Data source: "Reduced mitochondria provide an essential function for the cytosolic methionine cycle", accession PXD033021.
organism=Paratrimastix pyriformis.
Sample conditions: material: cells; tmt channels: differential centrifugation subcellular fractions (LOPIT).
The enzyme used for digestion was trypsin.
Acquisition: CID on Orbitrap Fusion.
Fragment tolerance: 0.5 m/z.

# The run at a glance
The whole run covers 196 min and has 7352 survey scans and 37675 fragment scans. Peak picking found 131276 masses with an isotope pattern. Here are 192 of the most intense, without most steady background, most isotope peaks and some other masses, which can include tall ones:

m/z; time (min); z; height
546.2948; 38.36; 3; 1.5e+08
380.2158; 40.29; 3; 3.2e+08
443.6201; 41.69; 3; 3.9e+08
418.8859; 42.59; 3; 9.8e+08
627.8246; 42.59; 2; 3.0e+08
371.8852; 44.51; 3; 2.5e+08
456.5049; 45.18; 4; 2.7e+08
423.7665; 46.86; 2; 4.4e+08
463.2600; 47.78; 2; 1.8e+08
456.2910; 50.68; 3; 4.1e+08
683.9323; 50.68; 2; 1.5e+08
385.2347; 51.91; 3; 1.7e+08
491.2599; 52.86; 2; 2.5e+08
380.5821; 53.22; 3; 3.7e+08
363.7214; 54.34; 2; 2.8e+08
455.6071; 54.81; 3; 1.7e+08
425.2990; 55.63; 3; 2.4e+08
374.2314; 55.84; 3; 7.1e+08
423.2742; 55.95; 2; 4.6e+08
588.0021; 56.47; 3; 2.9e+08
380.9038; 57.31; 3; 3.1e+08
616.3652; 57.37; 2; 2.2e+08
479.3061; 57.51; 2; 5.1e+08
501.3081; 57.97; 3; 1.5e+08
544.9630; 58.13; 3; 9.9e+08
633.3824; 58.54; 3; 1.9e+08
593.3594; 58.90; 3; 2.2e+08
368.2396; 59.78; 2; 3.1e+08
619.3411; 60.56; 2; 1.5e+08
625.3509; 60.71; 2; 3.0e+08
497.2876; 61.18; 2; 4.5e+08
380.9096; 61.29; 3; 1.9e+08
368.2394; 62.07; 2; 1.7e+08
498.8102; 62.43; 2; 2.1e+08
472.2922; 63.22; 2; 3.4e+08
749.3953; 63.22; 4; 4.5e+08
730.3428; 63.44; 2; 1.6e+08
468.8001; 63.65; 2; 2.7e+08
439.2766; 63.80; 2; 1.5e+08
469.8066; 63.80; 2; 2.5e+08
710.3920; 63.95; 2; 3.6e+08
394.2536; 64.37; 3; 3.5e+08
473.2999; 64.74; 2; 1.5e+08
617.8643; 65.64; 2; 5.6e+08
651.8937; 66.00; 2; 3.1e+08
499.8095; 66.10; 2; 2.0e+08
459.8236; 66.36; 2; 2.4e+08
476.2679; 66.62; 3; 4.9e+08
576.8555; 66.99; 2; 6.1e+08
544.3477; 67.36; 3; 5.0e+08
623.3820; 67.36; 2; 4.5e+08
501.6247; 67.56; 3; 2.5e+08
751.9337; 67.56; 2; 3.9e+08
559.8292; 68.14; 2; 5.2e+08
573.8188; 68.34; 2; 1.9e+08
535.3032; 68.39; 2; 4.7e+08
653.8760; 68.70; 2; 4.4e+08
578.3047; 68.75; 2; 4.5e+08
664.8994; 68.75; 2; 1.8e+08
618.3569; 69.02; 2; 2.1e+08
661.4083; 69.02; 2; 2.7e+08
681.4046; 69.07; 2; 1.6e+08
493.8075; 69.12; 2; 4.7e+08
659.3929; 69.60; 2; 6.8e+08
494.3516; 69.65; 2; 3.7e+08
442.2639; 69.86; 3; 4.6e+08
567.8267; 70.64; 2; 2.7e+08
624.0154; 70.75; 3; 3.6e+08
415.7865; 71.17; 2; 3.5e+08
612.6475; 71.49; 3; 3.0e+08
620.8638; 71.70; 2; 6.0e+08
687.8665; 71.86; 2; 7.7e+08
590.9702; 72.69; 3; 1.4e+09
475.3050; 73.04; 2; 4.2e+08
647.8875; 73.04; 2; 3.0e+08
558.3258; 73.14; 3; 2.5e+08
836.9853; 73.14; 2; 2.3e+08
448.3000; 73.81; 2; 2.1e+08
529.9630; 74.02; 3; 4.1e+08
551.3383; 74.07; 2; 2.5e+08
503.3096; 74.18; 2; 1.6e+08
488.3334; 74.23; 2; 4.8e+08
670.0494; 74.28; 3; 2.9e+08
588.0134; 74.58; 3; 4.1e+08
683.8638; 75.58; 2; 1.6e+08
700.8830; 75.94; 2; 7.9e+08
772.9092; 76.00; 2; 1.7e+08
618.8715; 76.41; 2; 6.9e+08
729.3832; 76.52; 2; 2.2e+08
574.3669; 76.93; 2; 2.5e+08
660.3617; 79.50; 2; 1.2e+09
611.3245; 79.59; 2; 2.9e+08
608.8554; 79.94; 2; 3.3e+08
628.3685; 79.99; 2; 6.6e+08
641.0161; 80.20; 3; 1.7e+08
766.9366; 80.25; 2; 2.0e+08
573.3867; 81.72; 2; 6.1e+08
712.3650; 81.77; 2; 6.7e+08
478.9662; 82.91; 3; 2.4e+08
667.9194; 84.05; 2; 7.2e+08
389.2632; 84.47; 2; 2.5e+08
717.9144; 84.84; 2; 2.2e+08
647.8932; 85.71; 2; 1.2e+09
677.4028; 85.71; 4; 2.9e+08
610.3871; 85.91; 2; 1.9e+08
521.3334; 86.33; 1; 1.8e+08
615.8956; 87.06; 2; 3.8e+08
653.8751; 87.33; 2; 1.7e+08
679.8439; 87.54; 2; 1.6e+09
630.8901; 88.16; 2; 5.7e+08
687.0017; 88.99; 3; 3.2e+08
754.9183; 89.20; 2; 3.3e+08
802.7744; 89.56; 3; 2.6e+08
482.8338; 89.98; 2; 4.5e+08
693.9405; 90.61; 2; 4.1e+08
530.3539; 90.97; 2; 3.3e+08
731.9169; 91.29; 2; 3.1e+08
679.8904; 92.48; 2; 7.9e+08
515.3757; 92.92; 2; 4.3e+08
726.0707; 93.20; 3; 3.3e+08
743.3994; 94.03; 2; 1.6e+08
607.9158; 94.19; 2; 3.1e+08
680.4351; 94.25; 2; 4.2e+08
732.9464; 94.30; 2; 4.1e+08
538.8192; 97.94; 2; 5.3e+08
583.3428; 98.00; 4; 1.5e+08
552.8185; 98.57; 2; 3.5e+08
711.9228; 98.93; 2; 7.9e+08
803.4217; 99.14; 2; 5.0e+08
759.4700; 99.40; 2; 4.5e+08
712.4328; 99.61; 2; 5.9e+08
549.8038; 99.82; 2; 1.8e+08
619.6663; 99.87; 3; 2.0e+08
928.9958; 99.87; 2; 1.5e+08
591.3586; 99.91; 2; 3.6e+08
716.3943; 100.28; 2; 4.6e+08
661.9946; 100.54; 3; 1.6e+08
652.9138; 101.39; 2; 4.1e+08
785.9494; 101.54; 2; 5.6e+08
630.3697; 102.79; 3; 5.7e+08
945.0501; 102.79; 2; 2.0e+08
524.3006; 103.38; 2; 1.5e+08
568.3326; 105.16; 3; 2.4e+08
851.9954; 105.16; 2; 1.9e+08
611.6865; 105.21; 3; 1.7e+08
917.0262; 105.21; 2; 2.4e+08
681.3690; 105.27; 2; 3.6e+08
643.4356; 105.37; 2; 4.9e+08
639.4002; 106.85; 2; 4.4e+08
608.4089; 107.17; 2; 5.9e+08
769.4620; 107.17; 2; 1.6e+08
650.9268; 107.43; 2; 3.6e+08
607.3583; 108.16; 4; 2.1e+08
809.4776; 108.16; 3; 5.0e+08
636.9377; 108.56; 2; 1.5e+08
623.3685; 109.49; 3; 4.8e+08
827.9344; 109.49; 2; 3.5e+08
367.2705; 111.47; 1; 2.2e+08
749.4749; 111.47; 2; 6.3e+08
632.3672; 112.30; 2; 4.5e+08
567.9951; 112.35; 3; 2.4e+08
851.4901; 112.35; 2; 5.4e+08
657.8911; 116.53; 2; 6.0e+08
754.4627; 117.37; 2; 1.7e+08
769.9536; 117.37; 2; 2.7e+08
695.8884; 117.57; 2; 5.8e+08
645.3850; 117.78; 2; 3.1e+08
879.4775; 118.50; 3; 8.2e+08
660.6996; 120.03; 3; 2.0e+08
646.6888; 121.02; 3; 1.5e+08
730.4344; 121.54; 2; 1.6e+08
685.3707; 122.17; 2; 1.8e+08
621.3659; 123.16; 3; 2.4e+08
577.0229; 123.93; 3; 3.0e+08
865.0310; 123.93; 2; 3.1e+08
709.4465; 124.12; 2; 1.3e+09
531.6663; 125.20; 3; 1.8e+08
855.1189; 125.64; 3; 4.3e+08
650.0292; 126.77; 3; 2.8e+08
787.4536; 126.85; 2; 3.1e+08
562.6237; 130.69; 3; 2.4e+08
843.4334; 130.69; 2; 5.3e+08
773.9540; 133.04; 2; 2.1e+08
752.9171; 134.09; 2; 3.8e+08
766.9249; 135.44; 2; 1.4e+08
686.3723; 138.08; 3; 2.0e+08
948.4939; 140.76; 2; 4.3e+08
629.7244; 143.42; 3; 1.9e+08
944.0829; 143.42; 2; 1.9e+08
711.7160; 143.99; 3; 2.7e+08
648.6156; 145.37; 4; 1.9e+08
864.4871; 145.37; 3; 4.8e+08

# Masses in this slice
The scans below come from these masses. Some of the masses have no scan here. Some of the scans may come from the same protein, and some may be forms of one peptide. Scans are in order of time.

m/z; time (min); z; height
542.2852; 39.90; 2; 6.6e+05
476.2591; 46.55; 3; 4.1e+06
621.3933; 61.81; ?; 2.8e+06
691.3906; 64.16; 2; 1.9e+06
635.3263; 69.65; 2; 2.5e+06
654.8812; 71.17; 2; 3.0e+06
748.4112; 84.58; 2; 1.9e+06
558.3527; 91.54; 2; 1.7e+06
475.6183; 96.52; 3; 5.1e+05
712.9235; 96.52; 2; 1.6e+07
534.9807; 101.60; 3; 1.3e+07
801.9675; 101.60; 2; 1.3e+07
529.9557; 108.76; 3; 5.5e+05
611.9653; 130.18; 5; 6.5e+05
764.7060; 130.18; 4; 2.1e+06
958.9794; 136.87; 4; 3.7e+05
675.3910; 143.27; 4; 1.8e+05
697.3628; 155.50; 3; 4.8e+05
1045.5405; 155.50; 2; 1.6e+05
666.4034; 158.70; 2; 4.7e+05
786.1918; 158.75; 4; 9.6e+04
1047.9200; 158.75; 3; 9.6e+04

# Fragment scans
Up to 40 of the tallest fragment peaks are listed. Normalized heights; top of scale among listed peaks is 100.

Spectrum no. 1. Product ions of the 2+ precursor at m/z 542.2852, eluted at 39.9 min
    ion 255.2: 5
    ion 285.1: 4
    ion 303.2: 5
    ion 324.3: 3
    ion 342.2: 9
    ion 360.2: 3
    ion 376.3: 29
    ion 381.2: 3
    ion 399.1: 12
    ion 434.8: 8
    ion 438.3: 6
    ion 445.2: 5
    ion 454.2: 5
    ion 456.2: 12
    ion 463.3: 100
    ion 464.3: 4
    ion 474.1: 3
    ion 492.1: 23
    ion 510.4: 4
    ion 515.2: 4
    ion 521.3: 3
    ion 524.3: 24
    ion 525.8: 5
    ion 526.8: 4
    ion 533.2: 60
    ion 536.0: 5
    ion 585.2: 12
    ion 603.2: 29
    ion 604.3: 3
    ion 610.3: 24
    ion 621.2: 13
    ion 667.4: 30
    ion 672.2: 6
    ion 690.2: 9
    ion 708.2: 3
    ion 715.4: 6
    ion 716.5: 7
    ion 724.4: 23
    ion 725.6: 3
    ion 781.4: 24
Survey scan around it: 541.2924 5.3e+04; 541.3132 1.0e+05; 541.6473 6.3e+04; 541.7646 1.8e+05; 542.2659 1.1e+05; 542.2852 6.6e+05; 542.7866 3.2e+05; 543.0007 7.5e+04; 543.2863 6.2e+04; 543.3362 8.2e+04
Labelled peaks:
m/z 285.1: b4-H2O+
m/z 303.2: b4+
m/z 342.2: b5-H2O+
m/z 360.2: b5+
m/z 376.3: y1+
m/z 399.1: b6-H2O+
m/z 434.8: y7++
m/z 445.2: y2-H2O+
m/z 456.2: b7-H2O+
m/z 463.3: y2+
m/z 464.3: y2+ 13C
m/z 474.1: b7+
m/z 492.1: y9++
m/z 533.2: precursor-H2O++
m/z 603.2: b8-H2O+
m/z 604.3: b8-H2O+ 13C
m/z 610.3: y3+
m/z 621.2: b8+
m/z 667.4: y4+
m/z 690.2: b9-H2O+
m/z 708.2: b9+
m/z 724.4: y5+
m/z 725.6: y5+ 13C
m/z 781.4: y6+
Top hit: TGGSGGGFSK(tmt)
How sure: firm
Competing matches: none close

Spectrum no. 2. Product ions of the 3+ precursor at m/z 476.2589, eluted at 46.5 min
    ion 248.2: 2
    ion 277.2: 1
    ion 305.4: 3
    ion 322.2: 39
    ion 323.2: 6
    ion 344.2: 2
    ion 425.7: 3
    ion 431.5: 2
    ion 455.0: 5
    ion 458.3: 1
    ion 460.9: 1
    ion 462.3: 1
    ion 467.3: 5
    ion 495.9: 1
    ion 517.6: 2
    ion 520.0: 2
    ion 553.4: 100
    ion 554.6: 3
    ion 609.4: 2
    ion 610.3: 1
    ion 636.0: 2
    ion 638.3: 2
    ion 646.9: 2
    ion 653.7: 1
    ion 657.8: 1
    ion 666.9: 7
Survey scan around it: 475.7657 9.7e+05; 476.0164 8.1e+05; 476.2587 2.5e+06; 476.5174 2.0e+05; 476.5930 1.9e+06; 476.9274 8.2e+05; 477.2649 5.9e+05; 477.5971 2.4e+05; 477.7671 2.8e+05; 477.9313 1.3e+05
Labelled peaks:
m/z 322.2: y2+
m/z 431.5: b6++
m/z 553.4: b8++
Top hit: (tmt)-SRPPPPEDFR
How sure: tentative
Competing matches: none close

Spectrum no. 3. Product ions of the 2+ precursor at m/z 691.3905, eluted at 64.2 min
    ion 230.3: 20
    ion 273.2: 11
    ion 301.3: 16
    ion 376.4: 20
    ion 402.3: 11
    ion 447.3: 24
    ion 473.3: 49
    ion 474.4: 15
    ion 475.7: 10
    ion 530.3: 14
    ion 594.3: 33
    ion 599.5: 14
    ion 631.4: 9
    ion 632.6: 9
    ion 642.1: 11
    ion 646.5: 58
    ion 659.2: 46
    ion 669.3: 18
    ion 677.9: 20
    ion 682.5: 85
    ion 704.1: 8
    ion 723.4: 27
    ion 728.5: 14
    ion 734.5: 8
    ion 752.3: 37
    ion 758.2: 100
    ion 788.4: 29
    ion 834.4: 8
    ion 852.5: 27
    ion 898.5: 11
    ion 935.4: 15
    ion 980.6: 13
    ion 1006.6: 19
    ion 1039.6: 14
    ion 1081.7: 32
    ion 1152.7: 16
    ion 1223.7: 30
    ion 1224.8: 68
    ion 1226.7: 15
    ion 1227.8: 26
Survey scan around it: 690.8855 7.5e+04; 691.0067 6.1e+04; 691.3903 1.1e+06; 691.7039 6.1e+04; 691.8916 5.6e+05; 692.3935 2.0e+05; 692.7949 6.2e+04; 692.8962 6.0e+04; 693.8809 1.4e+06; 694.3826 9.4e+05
Labelled peaks:
m/z 273.2: a1+
m/z 301.3: b1+
m/z 376.4: y1+
m/z 402.3: b2+
m/z 447.3: y2+
m/z 530.3: b3+
m/z 594.3: y3+
m/z 631.4: a4+
m/z 659.2: b4+
m/z 682.5: precursor-H2O++
m/z 723.4: y4+
m/z 788.4: b5+
m/z 834.4: y5-H2O+
m/z 852.5: y5+
m/z 935.4: b6+
m/z 980.6: y6+
m/z 1006.6: b7+
m/z 1081.7: y7+
Top hit: (tmt)-ATQEEFAK(tmt)
How sure: firm
Competing matches: none close

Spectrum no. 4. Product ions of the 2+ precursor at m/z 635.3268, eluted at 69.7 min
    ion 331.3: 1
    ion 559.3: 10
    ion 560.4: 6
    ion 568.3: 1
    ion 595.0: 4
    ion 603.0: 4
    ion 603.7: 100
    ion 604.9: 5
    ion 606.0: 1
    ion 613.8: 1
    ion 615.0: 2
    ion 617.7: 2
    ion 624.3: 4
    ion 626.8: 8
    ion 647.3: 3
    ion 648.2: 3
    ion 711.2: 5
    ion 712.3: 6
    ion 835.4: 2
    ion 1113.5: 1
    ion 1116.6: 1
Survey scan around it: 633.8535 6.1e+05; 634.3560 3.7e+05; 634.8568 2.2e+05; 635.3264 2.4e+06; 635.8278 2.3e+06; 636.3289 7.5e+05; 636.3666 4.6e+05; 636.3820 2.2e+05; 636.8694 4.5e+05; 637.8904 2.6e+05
Labelled peaks:
m/z 331.3: b1+
m/z 559.3: b3+
m/z 711.2: y6+
Top hit: (tmt)-TIDGFAM(ox)NR
How sure: good
Competing matches: none close

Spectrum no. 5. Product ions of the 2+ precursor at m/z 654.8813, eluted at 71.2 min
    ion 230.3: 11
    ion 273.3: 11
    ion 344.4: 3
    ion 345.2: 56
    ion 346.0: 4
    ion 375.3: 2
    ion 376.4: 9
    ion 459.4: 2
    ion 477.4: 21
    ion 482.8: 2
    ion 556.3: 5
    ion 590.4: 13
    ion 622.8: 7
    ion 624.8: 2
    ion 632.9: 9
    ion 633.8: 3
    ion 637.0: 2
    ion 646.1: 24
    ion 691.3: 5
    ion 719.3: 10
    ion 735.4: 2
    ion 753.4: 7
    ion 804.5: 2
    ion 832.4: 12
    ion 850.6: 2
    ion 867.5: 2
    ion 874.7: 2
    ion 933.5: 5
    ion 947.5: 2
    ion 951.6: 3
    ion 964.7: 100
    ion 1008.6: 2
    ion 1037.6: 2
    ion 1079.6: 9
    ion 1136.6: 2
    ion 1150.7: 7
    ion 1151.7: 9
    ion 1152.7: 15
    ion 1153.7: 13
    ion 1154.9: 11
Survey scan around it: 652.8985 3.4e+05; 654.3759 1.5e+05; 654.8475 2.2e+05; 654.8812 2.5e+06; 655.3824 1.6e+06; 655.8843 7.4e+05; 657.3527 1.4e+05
Labelled peaks:
m/z 345.2: b1+
m/z 376.4: y1+
m/z 477.4: y2+
m/z 482.8: y6++
m/z 556.3: b3+
m/z 590.4: y3+
m/z 646.1: precursor-H2O++
m/z 691.3: a4+
m/z 719.3: b4+
m/z 753.4: y4+
m/z 804.5: a5+
m/z 832.4: b5+
m/z 867.5: y5+
m/z 933.5: b6+
m/z 947.5: y6-NH3+
m/z 964.7: y6+
Top hit: (tmt)-DPNYITK(tmt)
How sure: firm
Competing matches: none close

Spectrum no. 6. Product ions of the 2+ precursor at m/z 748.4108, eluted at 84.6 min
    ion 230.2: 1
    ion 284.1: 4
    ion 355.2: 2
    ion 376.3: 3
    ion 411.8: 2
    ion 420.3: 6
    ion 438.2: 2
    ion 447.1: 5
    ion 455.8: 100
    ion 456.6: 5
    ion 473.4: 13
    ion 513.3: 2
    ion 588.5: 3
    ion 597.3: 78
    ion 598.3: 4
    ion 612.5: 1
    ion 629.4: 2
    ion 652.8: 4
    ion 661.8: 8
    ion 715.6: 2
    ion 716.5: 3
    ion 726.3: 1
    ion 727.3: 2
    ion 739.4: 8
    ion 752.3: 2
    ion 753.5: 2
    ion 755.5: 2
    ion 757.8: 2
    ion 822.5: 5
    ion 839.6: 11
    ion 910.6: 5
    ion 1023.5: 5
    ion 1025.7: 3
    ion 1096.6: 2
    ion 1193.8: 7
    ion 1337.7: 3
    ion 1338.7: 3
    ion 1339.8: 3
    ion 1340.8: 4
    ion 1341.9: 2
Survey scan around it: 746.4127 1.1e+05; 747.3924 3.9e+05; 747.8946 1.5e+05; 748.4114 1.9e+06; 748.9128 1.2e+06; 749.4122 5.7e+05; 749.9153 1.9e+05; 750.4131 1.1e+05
Labelled peaks:
m/z 376.3: y1+
m/z 420.3: y5++
m/z 455.8: y6++
m/z 473.4: y2+
m/z 513.3: y7++
m/z 588.5: y9-H2O++
m/z 597.3: y9++
m/z 612.5: y3-NH3+
m/z 629.4: y3+
m/z 739.4: precursor-H2O++
m/z 822.5: y5-NH3+
m/z 839.6: y5+
m/z 910.6: y6+
m/z 1023.5: b9+
m/z 1025.7: y7+
m/z 1193.8: y9+
Top hit: (ac)-MEPADAPLRPK(tmt)
How sure: firm
Competing matches: none close

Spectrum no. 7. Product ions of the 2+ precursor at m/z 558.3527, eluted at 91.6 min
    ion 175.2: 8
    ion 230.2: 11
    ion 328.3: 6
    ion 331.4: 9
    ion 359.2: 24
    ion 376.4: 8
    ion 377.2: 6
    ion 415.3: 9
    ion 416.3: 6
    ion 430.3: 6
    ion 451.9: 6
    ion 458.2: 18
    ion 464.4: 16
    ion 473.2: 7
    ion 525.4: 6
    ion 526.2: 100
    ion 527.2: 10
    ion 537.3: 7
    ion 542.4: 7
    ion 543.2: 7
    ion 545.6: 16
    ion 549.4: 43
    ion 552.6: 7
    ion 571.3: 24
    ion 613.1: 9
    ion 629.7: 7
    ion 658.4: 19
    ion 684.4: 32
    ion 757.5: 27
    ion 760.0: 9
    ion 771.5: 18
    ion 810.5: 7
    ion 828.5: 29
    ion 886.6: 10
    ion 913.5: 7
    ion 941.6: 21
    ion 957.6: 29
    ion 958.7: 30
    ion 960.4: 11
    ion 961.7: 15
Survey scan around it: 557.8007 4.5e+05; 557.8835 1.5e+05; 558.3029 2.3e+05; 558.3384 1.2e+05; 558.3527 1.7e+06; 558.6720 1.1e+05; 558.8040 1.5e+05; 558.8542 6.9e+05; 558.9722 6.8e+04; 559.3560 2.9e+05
Labelled peaks:
m/z 175.2: y1+
m/z 328.3: y3-NH3+
m/z 331.4: a1+
m/z 359.2: b1+
m/z 415.3: y4-NH3+
m/z 430.3: a2+
m/z 458.2: b2+
m/z 543.2: a3+
m/z 545.6: y5+
m/z 549.4: precursor-H2O++
m/z 571.3: b3+
m/z 658.4: y6+
m/z 684.4: b4+
m/z 757.5: y7+
m/z 771.5: b5+
m/z 810.5: b6-H2O+
m/z 828.5: b6+
m/z 913.5: a7+
m/z 941.6: b7+
Top hit: (tmt)-EVLISGLR
How sure: firm
Competing matches: none close

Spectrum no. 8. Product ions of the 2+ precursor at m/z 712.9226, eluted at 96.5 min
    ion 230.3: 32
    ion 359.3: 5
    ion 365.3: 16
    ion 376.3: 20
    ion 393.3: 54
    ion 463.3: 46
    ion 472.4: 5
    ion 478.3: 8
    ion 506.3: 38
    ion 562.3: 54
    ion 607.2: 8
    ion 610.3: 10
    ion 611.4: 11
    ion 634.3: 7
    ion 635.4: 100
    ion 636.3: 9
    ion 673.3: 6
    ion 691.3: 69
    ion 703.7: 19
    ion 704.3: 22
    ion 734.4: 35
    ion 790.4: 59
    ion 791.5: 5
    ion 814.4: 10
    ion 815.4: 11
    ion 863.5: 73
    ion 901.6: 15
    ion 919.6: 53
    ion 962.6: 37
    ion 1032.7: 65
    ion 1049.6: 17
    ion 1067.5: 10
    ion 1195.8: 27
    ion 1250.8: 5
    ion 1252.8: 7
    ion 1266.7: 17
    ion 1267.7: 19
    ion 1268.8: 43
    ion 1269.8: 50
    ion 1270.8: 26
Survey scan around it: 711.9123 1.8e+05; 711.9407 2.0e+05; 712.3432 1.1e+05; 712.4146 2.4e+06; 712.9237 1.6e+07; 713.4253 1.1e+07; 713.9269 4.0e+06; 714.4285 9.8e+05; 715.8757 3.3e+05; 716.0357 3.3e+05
Labelled peaks:
m/z 359.3: y1-NH3+
m/z 365.3: a1+
m/z 376.3: y1+
m/z 393.3: b1+
m/z 463.3: y2+
m/z 478.3: a2+
m/z 506.3: b2+
m/z 562.3: y3+
m/z 635.4: b3+
m/z 636.3: b3+ 13C
m/z 673.3: y4-H2O+
m/z 691.3: y4+
m/z 734.4: b4+
m/z 790.4: y5+
m/z 791.5: y5+ 13C
m/z 863.5: b5+
m/z 919.6: y6+
m/z 962.6: b6+
m/z 1032.7: y7+
m/z 1049.6: b7+
Top hit: (tmt)-YLEVEVSK(tmt)
How sure: firm
Competing matches: none close

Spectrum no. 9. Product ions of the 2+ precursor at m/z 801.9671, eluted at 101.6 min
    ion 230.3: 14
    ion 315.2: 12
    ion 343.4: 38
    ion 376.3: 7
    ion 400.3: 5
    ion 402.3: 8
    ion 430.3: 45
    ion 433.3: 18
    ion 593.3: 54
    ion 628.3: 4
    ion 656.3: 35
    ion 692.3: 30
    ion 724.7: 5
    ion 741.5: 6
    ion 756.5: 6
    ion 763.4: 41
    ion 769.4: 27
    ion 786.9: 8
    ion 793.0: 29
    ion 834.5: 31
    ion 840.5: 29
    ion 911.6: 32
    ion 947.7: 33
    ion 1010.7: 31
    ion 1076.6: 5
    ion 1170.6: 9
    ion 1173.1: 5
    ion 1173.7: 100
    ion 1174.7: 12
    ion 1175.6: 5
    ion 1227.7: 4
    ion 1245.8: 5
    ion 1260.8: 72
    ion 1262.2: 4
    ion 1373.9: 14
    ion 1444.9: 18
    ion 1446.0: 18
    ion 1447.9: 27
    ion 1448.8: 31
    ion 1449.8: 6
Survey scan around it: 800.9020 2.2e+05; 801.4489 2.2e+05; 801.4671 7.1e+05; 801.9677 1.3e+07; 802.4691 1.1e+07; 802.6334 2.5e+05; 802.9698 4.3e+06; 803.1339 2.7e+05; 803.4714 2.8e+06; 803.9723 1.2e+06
Labelled peaks:
m/z 315.2: a1+
m/z 343.4: b1+
m/z 376.3: y1+
m/z 402.3: a2+
m/z 430.3: b2+
m/z 433.3: y2+
m/z 593.3: y3+
m/z 628.3: a4+
m/z 656.3: b4+
m/z 692.3: y4+
m/z 741.5: a5+
m/z 763.4: y5+
m/z 769.4: b5+
m/z 793.0: precursor-H2O++
m/z 834.5: y6+
m/z 840.5: b6+
m/z 911.6: b7+
m/z 947.7: y7+
m/z 1010.7: b8+
m/z 1076.6: y8+
m/z 1170.6: b9+
m/z 1173.7: y9+
m/z 1174.7: y9+ 13C
m/z 1227.7: b10+
m/z 1260.8: y10+
Top hit: (tmt)-LSPELAAVC(cam)GK(tmt)
How sure: firm
Competing matches: none close

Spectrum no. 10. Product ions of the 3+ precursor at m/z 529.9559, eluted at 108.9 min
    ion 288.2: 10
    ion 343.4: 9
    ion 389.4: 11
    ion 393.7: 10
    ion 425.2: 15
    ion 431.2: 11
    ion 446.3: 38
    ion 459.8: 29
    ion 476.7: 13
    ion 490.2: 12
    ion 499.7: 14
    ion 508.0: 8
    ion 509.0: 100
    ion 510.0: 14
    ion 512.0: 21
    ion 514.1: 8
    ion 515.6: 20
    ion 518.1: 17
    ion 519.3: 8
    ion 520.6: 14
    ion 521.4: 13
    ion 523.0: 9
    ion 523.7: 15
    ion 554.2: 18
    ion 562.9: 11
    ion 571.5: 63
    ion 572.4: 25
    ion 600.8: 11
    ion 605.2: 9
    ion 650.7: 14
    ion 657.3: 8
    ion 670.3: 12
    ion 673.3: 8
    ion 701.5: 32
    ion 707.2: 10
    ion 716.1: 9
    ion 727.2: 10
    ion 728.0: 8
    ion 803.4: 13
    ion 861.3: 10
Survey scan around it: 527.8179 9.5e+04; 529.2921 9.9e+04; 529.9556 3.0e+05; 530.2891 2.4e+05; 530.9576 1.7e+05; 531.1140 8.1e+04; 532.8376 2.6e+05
Labelled peaks:
m/z 288.2: y2+
m/z 425.2: y3+
m/z 431.2: y6++
m/z 459.8: y7++
m/z 509.0: y8++ or b7-H2O++
m/z 554.2: y4+
m/z 571.5: b3+
m/z 572.4: b3+ 13C
m/z 650.7: b9++
m/z 670.3: b4+
m/z 701.5: y5+
m/z 707.2: b10++
m/z 861.3: y6+
Top hit: (tmt)-LLDVGC(cam)FEHLR
How sure: firm
Competing matches: none close

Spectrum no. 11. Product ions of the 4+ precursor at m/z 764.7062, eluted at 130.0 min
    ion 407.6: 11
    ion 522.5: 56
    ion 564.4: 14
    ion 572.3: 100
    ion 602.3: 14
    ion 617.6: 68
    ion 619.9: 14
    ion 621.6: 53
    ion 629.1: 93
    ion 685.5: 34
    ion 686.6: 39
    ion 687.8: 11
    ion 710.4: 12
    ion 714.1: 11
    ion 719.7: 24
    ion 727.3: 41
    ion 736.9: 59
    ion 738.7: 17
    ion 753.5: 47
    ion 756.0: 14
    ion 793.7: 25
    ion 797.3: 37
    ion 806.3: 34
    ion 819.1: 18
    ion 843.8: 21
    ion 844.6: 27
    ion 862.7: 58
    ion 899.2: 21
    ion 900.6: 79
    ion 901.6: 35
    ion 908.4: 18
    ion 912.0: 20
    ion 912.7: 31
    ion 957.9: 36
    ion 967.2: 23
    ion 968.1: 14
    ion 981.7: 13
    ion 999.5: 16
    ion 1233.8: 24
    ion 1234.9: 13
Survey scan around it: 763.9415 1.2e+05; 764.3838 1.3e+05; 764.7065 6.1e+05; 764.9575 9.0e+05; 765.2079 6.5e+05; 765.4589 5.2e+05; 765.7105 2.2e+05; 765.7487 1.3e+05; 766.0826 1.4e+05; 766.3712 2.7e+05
Labelled peaks:
m/z 407.6: b3++
m/z 522.5: b5++
m/z 564.4: y8++
m/z 572.3: b6++
m/z 621.6: b7++
m/z 629.1: y9++ or y3+
m/z 685.5: b8++
m/z 736.9: y11++
m/z 793.7: y12++
m/z 843.8: y13++
m/z 899.2: y14-H2O++
m/z 900.6: b12++
m/z 908.4: y14++
m/z 957.9: y15++
Top hit: (tmt)-K(tmt)IITEVVQTLSEENAAEIK(tmt)PR
How sure: firm
Competing matches: none close

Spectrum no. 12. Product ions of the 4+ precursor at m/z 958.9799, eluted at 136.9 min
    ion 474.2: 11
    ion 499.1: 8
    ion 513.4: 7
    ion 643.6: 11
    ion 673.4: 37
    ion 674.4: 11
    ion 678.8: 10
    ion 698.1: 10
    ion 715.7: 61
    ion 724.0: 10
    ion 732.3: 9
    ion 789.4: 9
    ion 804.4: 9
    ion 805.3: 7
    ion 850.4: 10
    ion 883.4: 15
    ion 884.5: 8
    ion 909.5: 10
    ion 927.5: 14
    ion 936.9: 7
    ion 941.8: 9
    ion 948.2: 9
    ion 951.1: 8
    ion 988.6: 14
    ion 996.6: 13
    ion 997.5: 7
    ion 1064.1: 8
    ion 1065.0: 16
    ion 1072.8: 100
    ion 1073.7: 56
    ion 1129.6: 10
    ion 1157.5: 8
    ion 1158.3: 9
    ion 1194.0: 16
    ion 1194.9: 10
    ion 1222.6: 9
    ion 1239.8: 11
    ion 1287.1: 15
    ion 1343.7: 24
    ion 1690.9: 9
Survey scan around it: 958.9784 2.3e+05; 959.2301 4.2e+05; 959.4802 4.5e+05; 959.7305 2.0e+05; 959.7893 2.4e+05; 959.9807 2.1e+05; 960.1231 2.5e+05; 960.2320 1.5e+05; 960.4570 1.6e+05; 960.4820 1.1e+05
Labelled peaks:
m/z 513.4: y2+
m/z 673.4: b4+
m/z 674.4: b4+ 13C
m/z 678.8: b10++
m/z 715.7: y16+++
m/z 724.0: y10++
m/z 804.4: y4+
m/z 850.4: y20+++
m/z 883.4: b6+
m/z 884.5: b6+ 13C
m/z 988.6: y6+
m/z 996.6: b7+
m/z 997.5: b7+ 13C
m/z 1072.8: y16++
m/z 1129.6: y17++
m/z 1157.5: y18++
m/z 1194.0: b19++
Top hit: (tmt)-ESQVPILC(cam)EAYGIPC(cam)THSDPFTLAIC(cam)MHK(tmt)
How sure: good
Competing matches: none close

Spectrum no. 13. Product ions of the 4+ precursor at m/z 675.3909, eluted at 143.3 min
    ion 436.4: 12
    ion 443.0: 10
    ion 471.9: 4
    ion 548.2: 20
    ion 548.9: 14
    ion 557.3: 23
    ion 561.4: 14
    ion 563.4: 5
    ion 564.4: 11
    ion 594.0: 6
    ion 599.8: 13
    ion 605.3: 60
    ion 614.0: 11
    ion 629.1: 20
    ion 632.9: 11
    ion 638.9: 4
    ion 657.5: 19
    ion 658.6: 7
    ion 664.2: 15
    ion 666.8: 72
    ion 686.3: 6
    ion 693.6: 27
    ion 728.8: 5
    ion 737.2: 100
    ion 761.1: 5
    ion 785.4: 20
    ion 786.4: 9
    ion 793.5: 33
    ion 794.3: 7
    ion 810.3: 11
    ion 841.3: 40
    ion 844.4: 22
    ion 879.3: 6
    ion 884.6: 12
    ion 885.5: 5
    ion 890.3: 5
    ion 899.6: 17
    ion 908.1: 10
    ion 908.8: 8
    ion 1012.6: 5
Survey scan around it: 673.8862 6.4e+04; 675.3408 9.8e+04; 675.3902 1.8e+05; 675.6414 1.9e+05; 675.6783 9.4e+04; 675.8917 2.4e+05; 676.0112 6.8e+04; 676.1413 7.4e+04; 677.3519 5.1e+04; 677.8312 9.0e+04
Against scan 11, the neutral mass is about 357.26 Da lighter. The peaks in common include that scan's y8++, y11++, y12++ and y14++.
Labelled peaks:
m/z 436.4: y5++
m/z 471.9: y6++
m/z 557.3: b3+
m/z 564.4: y8++
m/z 614.0: b9++
m/z 629.1: y3+ or y9++
m/z 638.9: y15+++
m/z 657.5: b10++
m/z 686.3: b4+
m/z 693.6: y10++
m/z 737.2: y11++
m/z 785.4: b5+
m/z 793.5: y12++
m/z 844.4: y13++
m/z 884.6: b6+
m/z 885.5: b6+ 13C
m/z 908.1: y14++
m/z 1012.6: b7+
Top hit: (tmt)-IITEVVQTLSEENAAEIK(tmt)PR
How sure: firm
Competing matches: none close

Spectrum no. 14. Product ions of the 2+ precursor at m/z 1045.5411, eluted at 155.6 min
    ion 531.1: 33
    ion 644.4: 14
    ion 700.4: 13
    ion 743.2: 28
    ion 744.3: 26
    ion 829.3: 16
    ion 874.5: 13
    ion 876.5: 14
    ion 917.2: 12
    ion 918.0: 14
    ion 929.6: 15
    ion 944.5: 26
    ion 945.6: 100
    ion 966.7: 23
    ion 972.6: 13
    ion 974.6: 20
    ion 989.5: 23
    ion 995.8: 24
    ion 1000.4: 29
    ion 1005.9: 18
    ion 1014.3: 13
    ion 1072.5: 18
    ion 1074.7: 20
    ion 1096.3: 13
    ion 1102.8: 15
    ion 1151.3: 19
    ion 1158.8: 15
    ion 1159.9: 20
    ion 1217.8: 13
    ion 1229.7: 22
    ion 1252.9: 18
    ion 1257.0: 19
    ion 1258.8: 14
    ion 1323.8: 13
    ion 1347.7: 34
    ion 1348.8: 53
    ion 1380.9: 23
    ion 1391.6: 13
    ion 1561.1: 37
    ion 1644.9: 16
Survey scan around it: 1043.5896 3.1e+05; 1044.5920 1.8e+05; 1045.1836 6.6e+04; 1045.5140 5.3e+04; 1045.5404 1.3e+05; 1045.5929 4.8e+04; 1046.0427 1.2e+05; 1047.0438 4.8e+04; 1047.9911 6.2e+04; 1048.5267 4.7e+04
Labelled peaks:
m/z 531.1: b2+
m/z 644.4: b3+
m/z 700.4: y7+
m/z 743.2: b4+
m/z 829.3: y8+
m/z 874.5: b5+
m/z 989.5: y9+
m/z 1347.7: y12+
Top hit: (tmt)-WDLVMNIC(cam)EGVQGIAR
How sure: firm
Competing matches: none close

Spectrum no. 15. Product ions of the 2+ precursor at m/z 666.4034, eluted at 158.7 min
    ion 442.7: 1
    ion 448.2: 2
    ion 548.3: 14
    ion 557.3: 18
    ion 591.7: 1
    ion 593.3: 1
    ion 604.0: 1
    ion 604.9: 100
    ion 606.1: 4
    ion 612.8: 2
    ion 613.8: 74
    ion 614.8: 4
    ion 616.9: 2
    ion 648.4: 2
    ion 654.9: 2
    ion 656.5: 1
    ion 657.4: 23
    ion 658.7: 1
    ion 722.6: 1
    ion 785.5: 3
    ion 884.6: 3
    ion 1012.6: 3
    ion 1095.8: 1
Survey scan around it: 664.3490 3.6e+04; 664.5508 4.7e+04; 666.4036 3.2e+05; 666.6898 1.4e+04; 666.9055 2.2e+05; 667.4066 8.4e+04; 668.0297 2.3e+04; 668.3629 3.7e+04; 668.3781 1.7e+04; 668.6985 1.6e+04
Compared with scan 13, this peptide measures about 1366.74 Da lighter. The peaks in common include that scan's b3+, b5+, b6+ and b7+.
Labelled peaks:
m/z 448.2: y4+
m/z 557.3: b3+
m/z 657.4: precursor-H2O++
m/z 785.5: b5+
m/z 884.6: b6+
m/z 1012.6: b7+
Top hit: (tmt)-IITEVVQTLS
How sure: good
Competing matches: none close

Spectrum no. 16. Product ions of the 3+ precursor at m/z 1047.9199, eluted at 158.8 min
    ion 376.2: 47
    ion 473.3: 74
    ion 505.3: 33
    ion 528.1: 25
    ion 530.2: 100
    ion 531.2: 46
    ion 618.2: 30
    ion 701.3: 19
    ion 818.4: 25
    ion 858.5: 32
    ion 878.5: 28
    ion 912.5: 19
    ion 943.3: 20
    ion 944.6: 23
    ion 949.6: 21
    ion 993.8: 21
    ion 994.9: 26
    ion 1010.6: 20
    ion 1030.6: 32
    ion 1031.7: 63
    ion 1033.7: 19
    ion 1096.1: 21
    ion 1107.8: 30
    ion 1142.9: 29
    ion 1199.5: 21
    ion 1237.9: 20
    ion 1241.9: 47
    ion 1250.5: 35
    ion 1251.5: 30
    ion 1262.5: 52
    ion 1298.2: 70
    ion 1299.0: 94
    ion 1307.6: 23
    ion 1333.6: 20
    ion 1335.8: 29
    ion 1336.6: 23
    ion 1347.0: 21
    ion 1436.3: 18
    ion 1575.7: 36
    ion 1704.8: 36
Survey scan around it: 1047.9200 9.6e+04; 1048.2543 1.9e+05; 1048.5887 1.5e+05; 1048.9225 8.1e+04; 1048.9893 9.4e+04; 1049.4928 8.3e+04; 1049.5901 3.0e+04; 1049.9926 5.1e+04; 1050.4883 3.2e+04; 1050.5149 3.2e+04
Labelled peaks:
m/z 376.2: y1+
m/z 473.3: y2+
m/z 528.1: b3+
m/z 530.2: y3+
m/z 531.2: y3+ 13C
m/z 858.5: y6+
m/z 878.5: b16-H2O++
m/z 912.5: y7-NH3+
m/z 993.8: b18++
m/z 1010.6: y8-H2O+
m/z 1142.9: b21++
m/z 1199.5: b10+ or b22++
m/z 1250.5: b23++
m/z 1307.6: y24++
Top hit: (tmt)-NLATISIAEGSVDSDALVQVANTLGPK(tmt)
How sure: good
Competing matches: none close

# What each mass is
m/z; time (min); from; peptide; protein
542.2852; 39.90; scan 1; TGGSGGGFSK(tmt); SWIB/MDM2 and DEK domain protein (A0ABQ8UNX2)
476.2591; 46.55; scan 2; (tmt)-SRPPPPEDFR (uncertain); RRM domain-containing protein (A0ABQ8UEJ0), if the peptide is right
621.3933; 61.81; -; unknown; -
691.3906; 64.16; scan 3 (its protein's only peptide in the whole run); (tmt)-ATQEEFAK(tmt); Uncharacterized protein (A0ABQ8UBU1) (rests on one peptide)
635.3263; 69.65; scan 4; (tmt)-TIDGFAM(ox)NR; SWIB/MDM2 and DEK domain protein (A0ABQ8UNX2)
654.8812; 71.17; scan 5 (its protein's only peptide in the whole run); (tmt)-DPNYITK(tmt); Eukaryotic translation initiation factor 5 (A0ABQ8UN48) (rests on one peptide)
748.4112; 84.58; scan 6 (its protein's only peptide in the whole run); (ac)-MEPADAPLRPK(tmt); tRNA-dihydrouridine(16/17) synthase [NAD(P)(+)] (A0ABQ8UJJ8) (rests on one peptide)
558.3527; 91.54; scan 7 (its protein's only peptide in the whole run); (tmt)-EVLISGLR; CDP-diacylglycerol--glycerol-3-phosphate 3-phosphatidyltransferase (A0ABQ8UU33) (rests on one peptide)
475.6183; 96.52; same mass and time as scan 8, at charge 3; (tmt)-YLEVEVSK(tmt); RRM domain-containing protein (A0ABQ8UEJ0)
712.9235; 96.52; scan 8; (tmt)-YLEVEVSK(tmt); RRM domain-containing protein (A0ABQ8UEJ0)
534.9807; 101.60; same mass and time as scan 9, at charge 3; (tmt)-LSPELAAVC(cam)GK(tmt); SWIB/MDM2 and DEK domain protein (A0ABQ8UNX2)
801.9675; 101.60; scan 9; (tmt)-LSPELAAVC(cam)GK(tmt); SWIB/MDM2 and DEK domain protein (A0ABQ8UNX2)
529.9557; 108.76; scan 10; (tmt)-LLDVGC(cam)FEHLR; D-alanine--D-alanine ligase (A0ABQ8U680)
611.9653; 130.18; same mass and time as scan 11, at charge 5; (tmt)-K(tmt)IITEVVQTLSEENAAEIK(tmt)PR; SWIB/MDM2 and DEK domain protein (A0ABQ8UNX2)
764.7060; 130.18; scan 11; (tmt)-K(tmt)IITEVVQTLSEENAAEIK(tmt)PR; SWIB/MDM2 and DEK domain protein (A0ABQ8UNX2)
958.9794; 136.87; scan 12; (tmt)-ESQVPILC(cam)EAYGIPC(cam)THSDPFTLAIC(cam)MHK(tmt); D-alanine--D-alanine ligase (A0ABQ8U680)
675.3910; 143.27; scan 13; (tmt)-IITEVVQTLSEENAAEIK(tmt)PR; SWIB/MDM2 and DEK domain protein (A0ABQ8UNX2)
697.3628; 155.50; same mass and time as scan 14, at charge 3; (tmt)-WDLVMNIC(cam)EGVQGIAR; D-alanine--D-alanine ligase (A0ABQ8U680)
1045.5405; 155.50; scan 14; (tmt)-WDLVMNIC(cam)EGVQGIAR; D-alanine--D-alanine ligase (A0ABQ8U680)
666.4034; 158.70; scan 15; (tmt)-IITEVVQTLS; SWIB/MDM2 and DEK domain protein (A0ABQ8UNX2)
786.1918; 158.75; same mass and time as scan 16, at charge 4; (tmt)-NLATISIAEGSVDSDALVQVANTLGPK(tmt); D-alanine--D-alanine ligase (A0ABQ8U680)
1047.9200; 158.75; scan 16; (tmt)-NLATISIAEGSVDSDALVQVANTLGPK(tmt); D-alanine--D-alanine ligase (A0ABQ8U680)

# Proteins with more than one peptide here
- Scans 1, 4, 9, 11, 13 and 15: 6 peptides of SWIB/MDM2 and DEK domain protein (PAPYR_3864, A0ABQ8UNX2). These scans cover residues 85-105, 185-194, 199-209 and 254-262 of its 299 residues.
- Scans 10, 12, 14 and 16: 4 peptides of D-alanine--D-alanine ligase (PAPYR_10366, A0ABQ8U680). These scans cover residues 73-99, 259-269 and 663-707 of its 980 residues.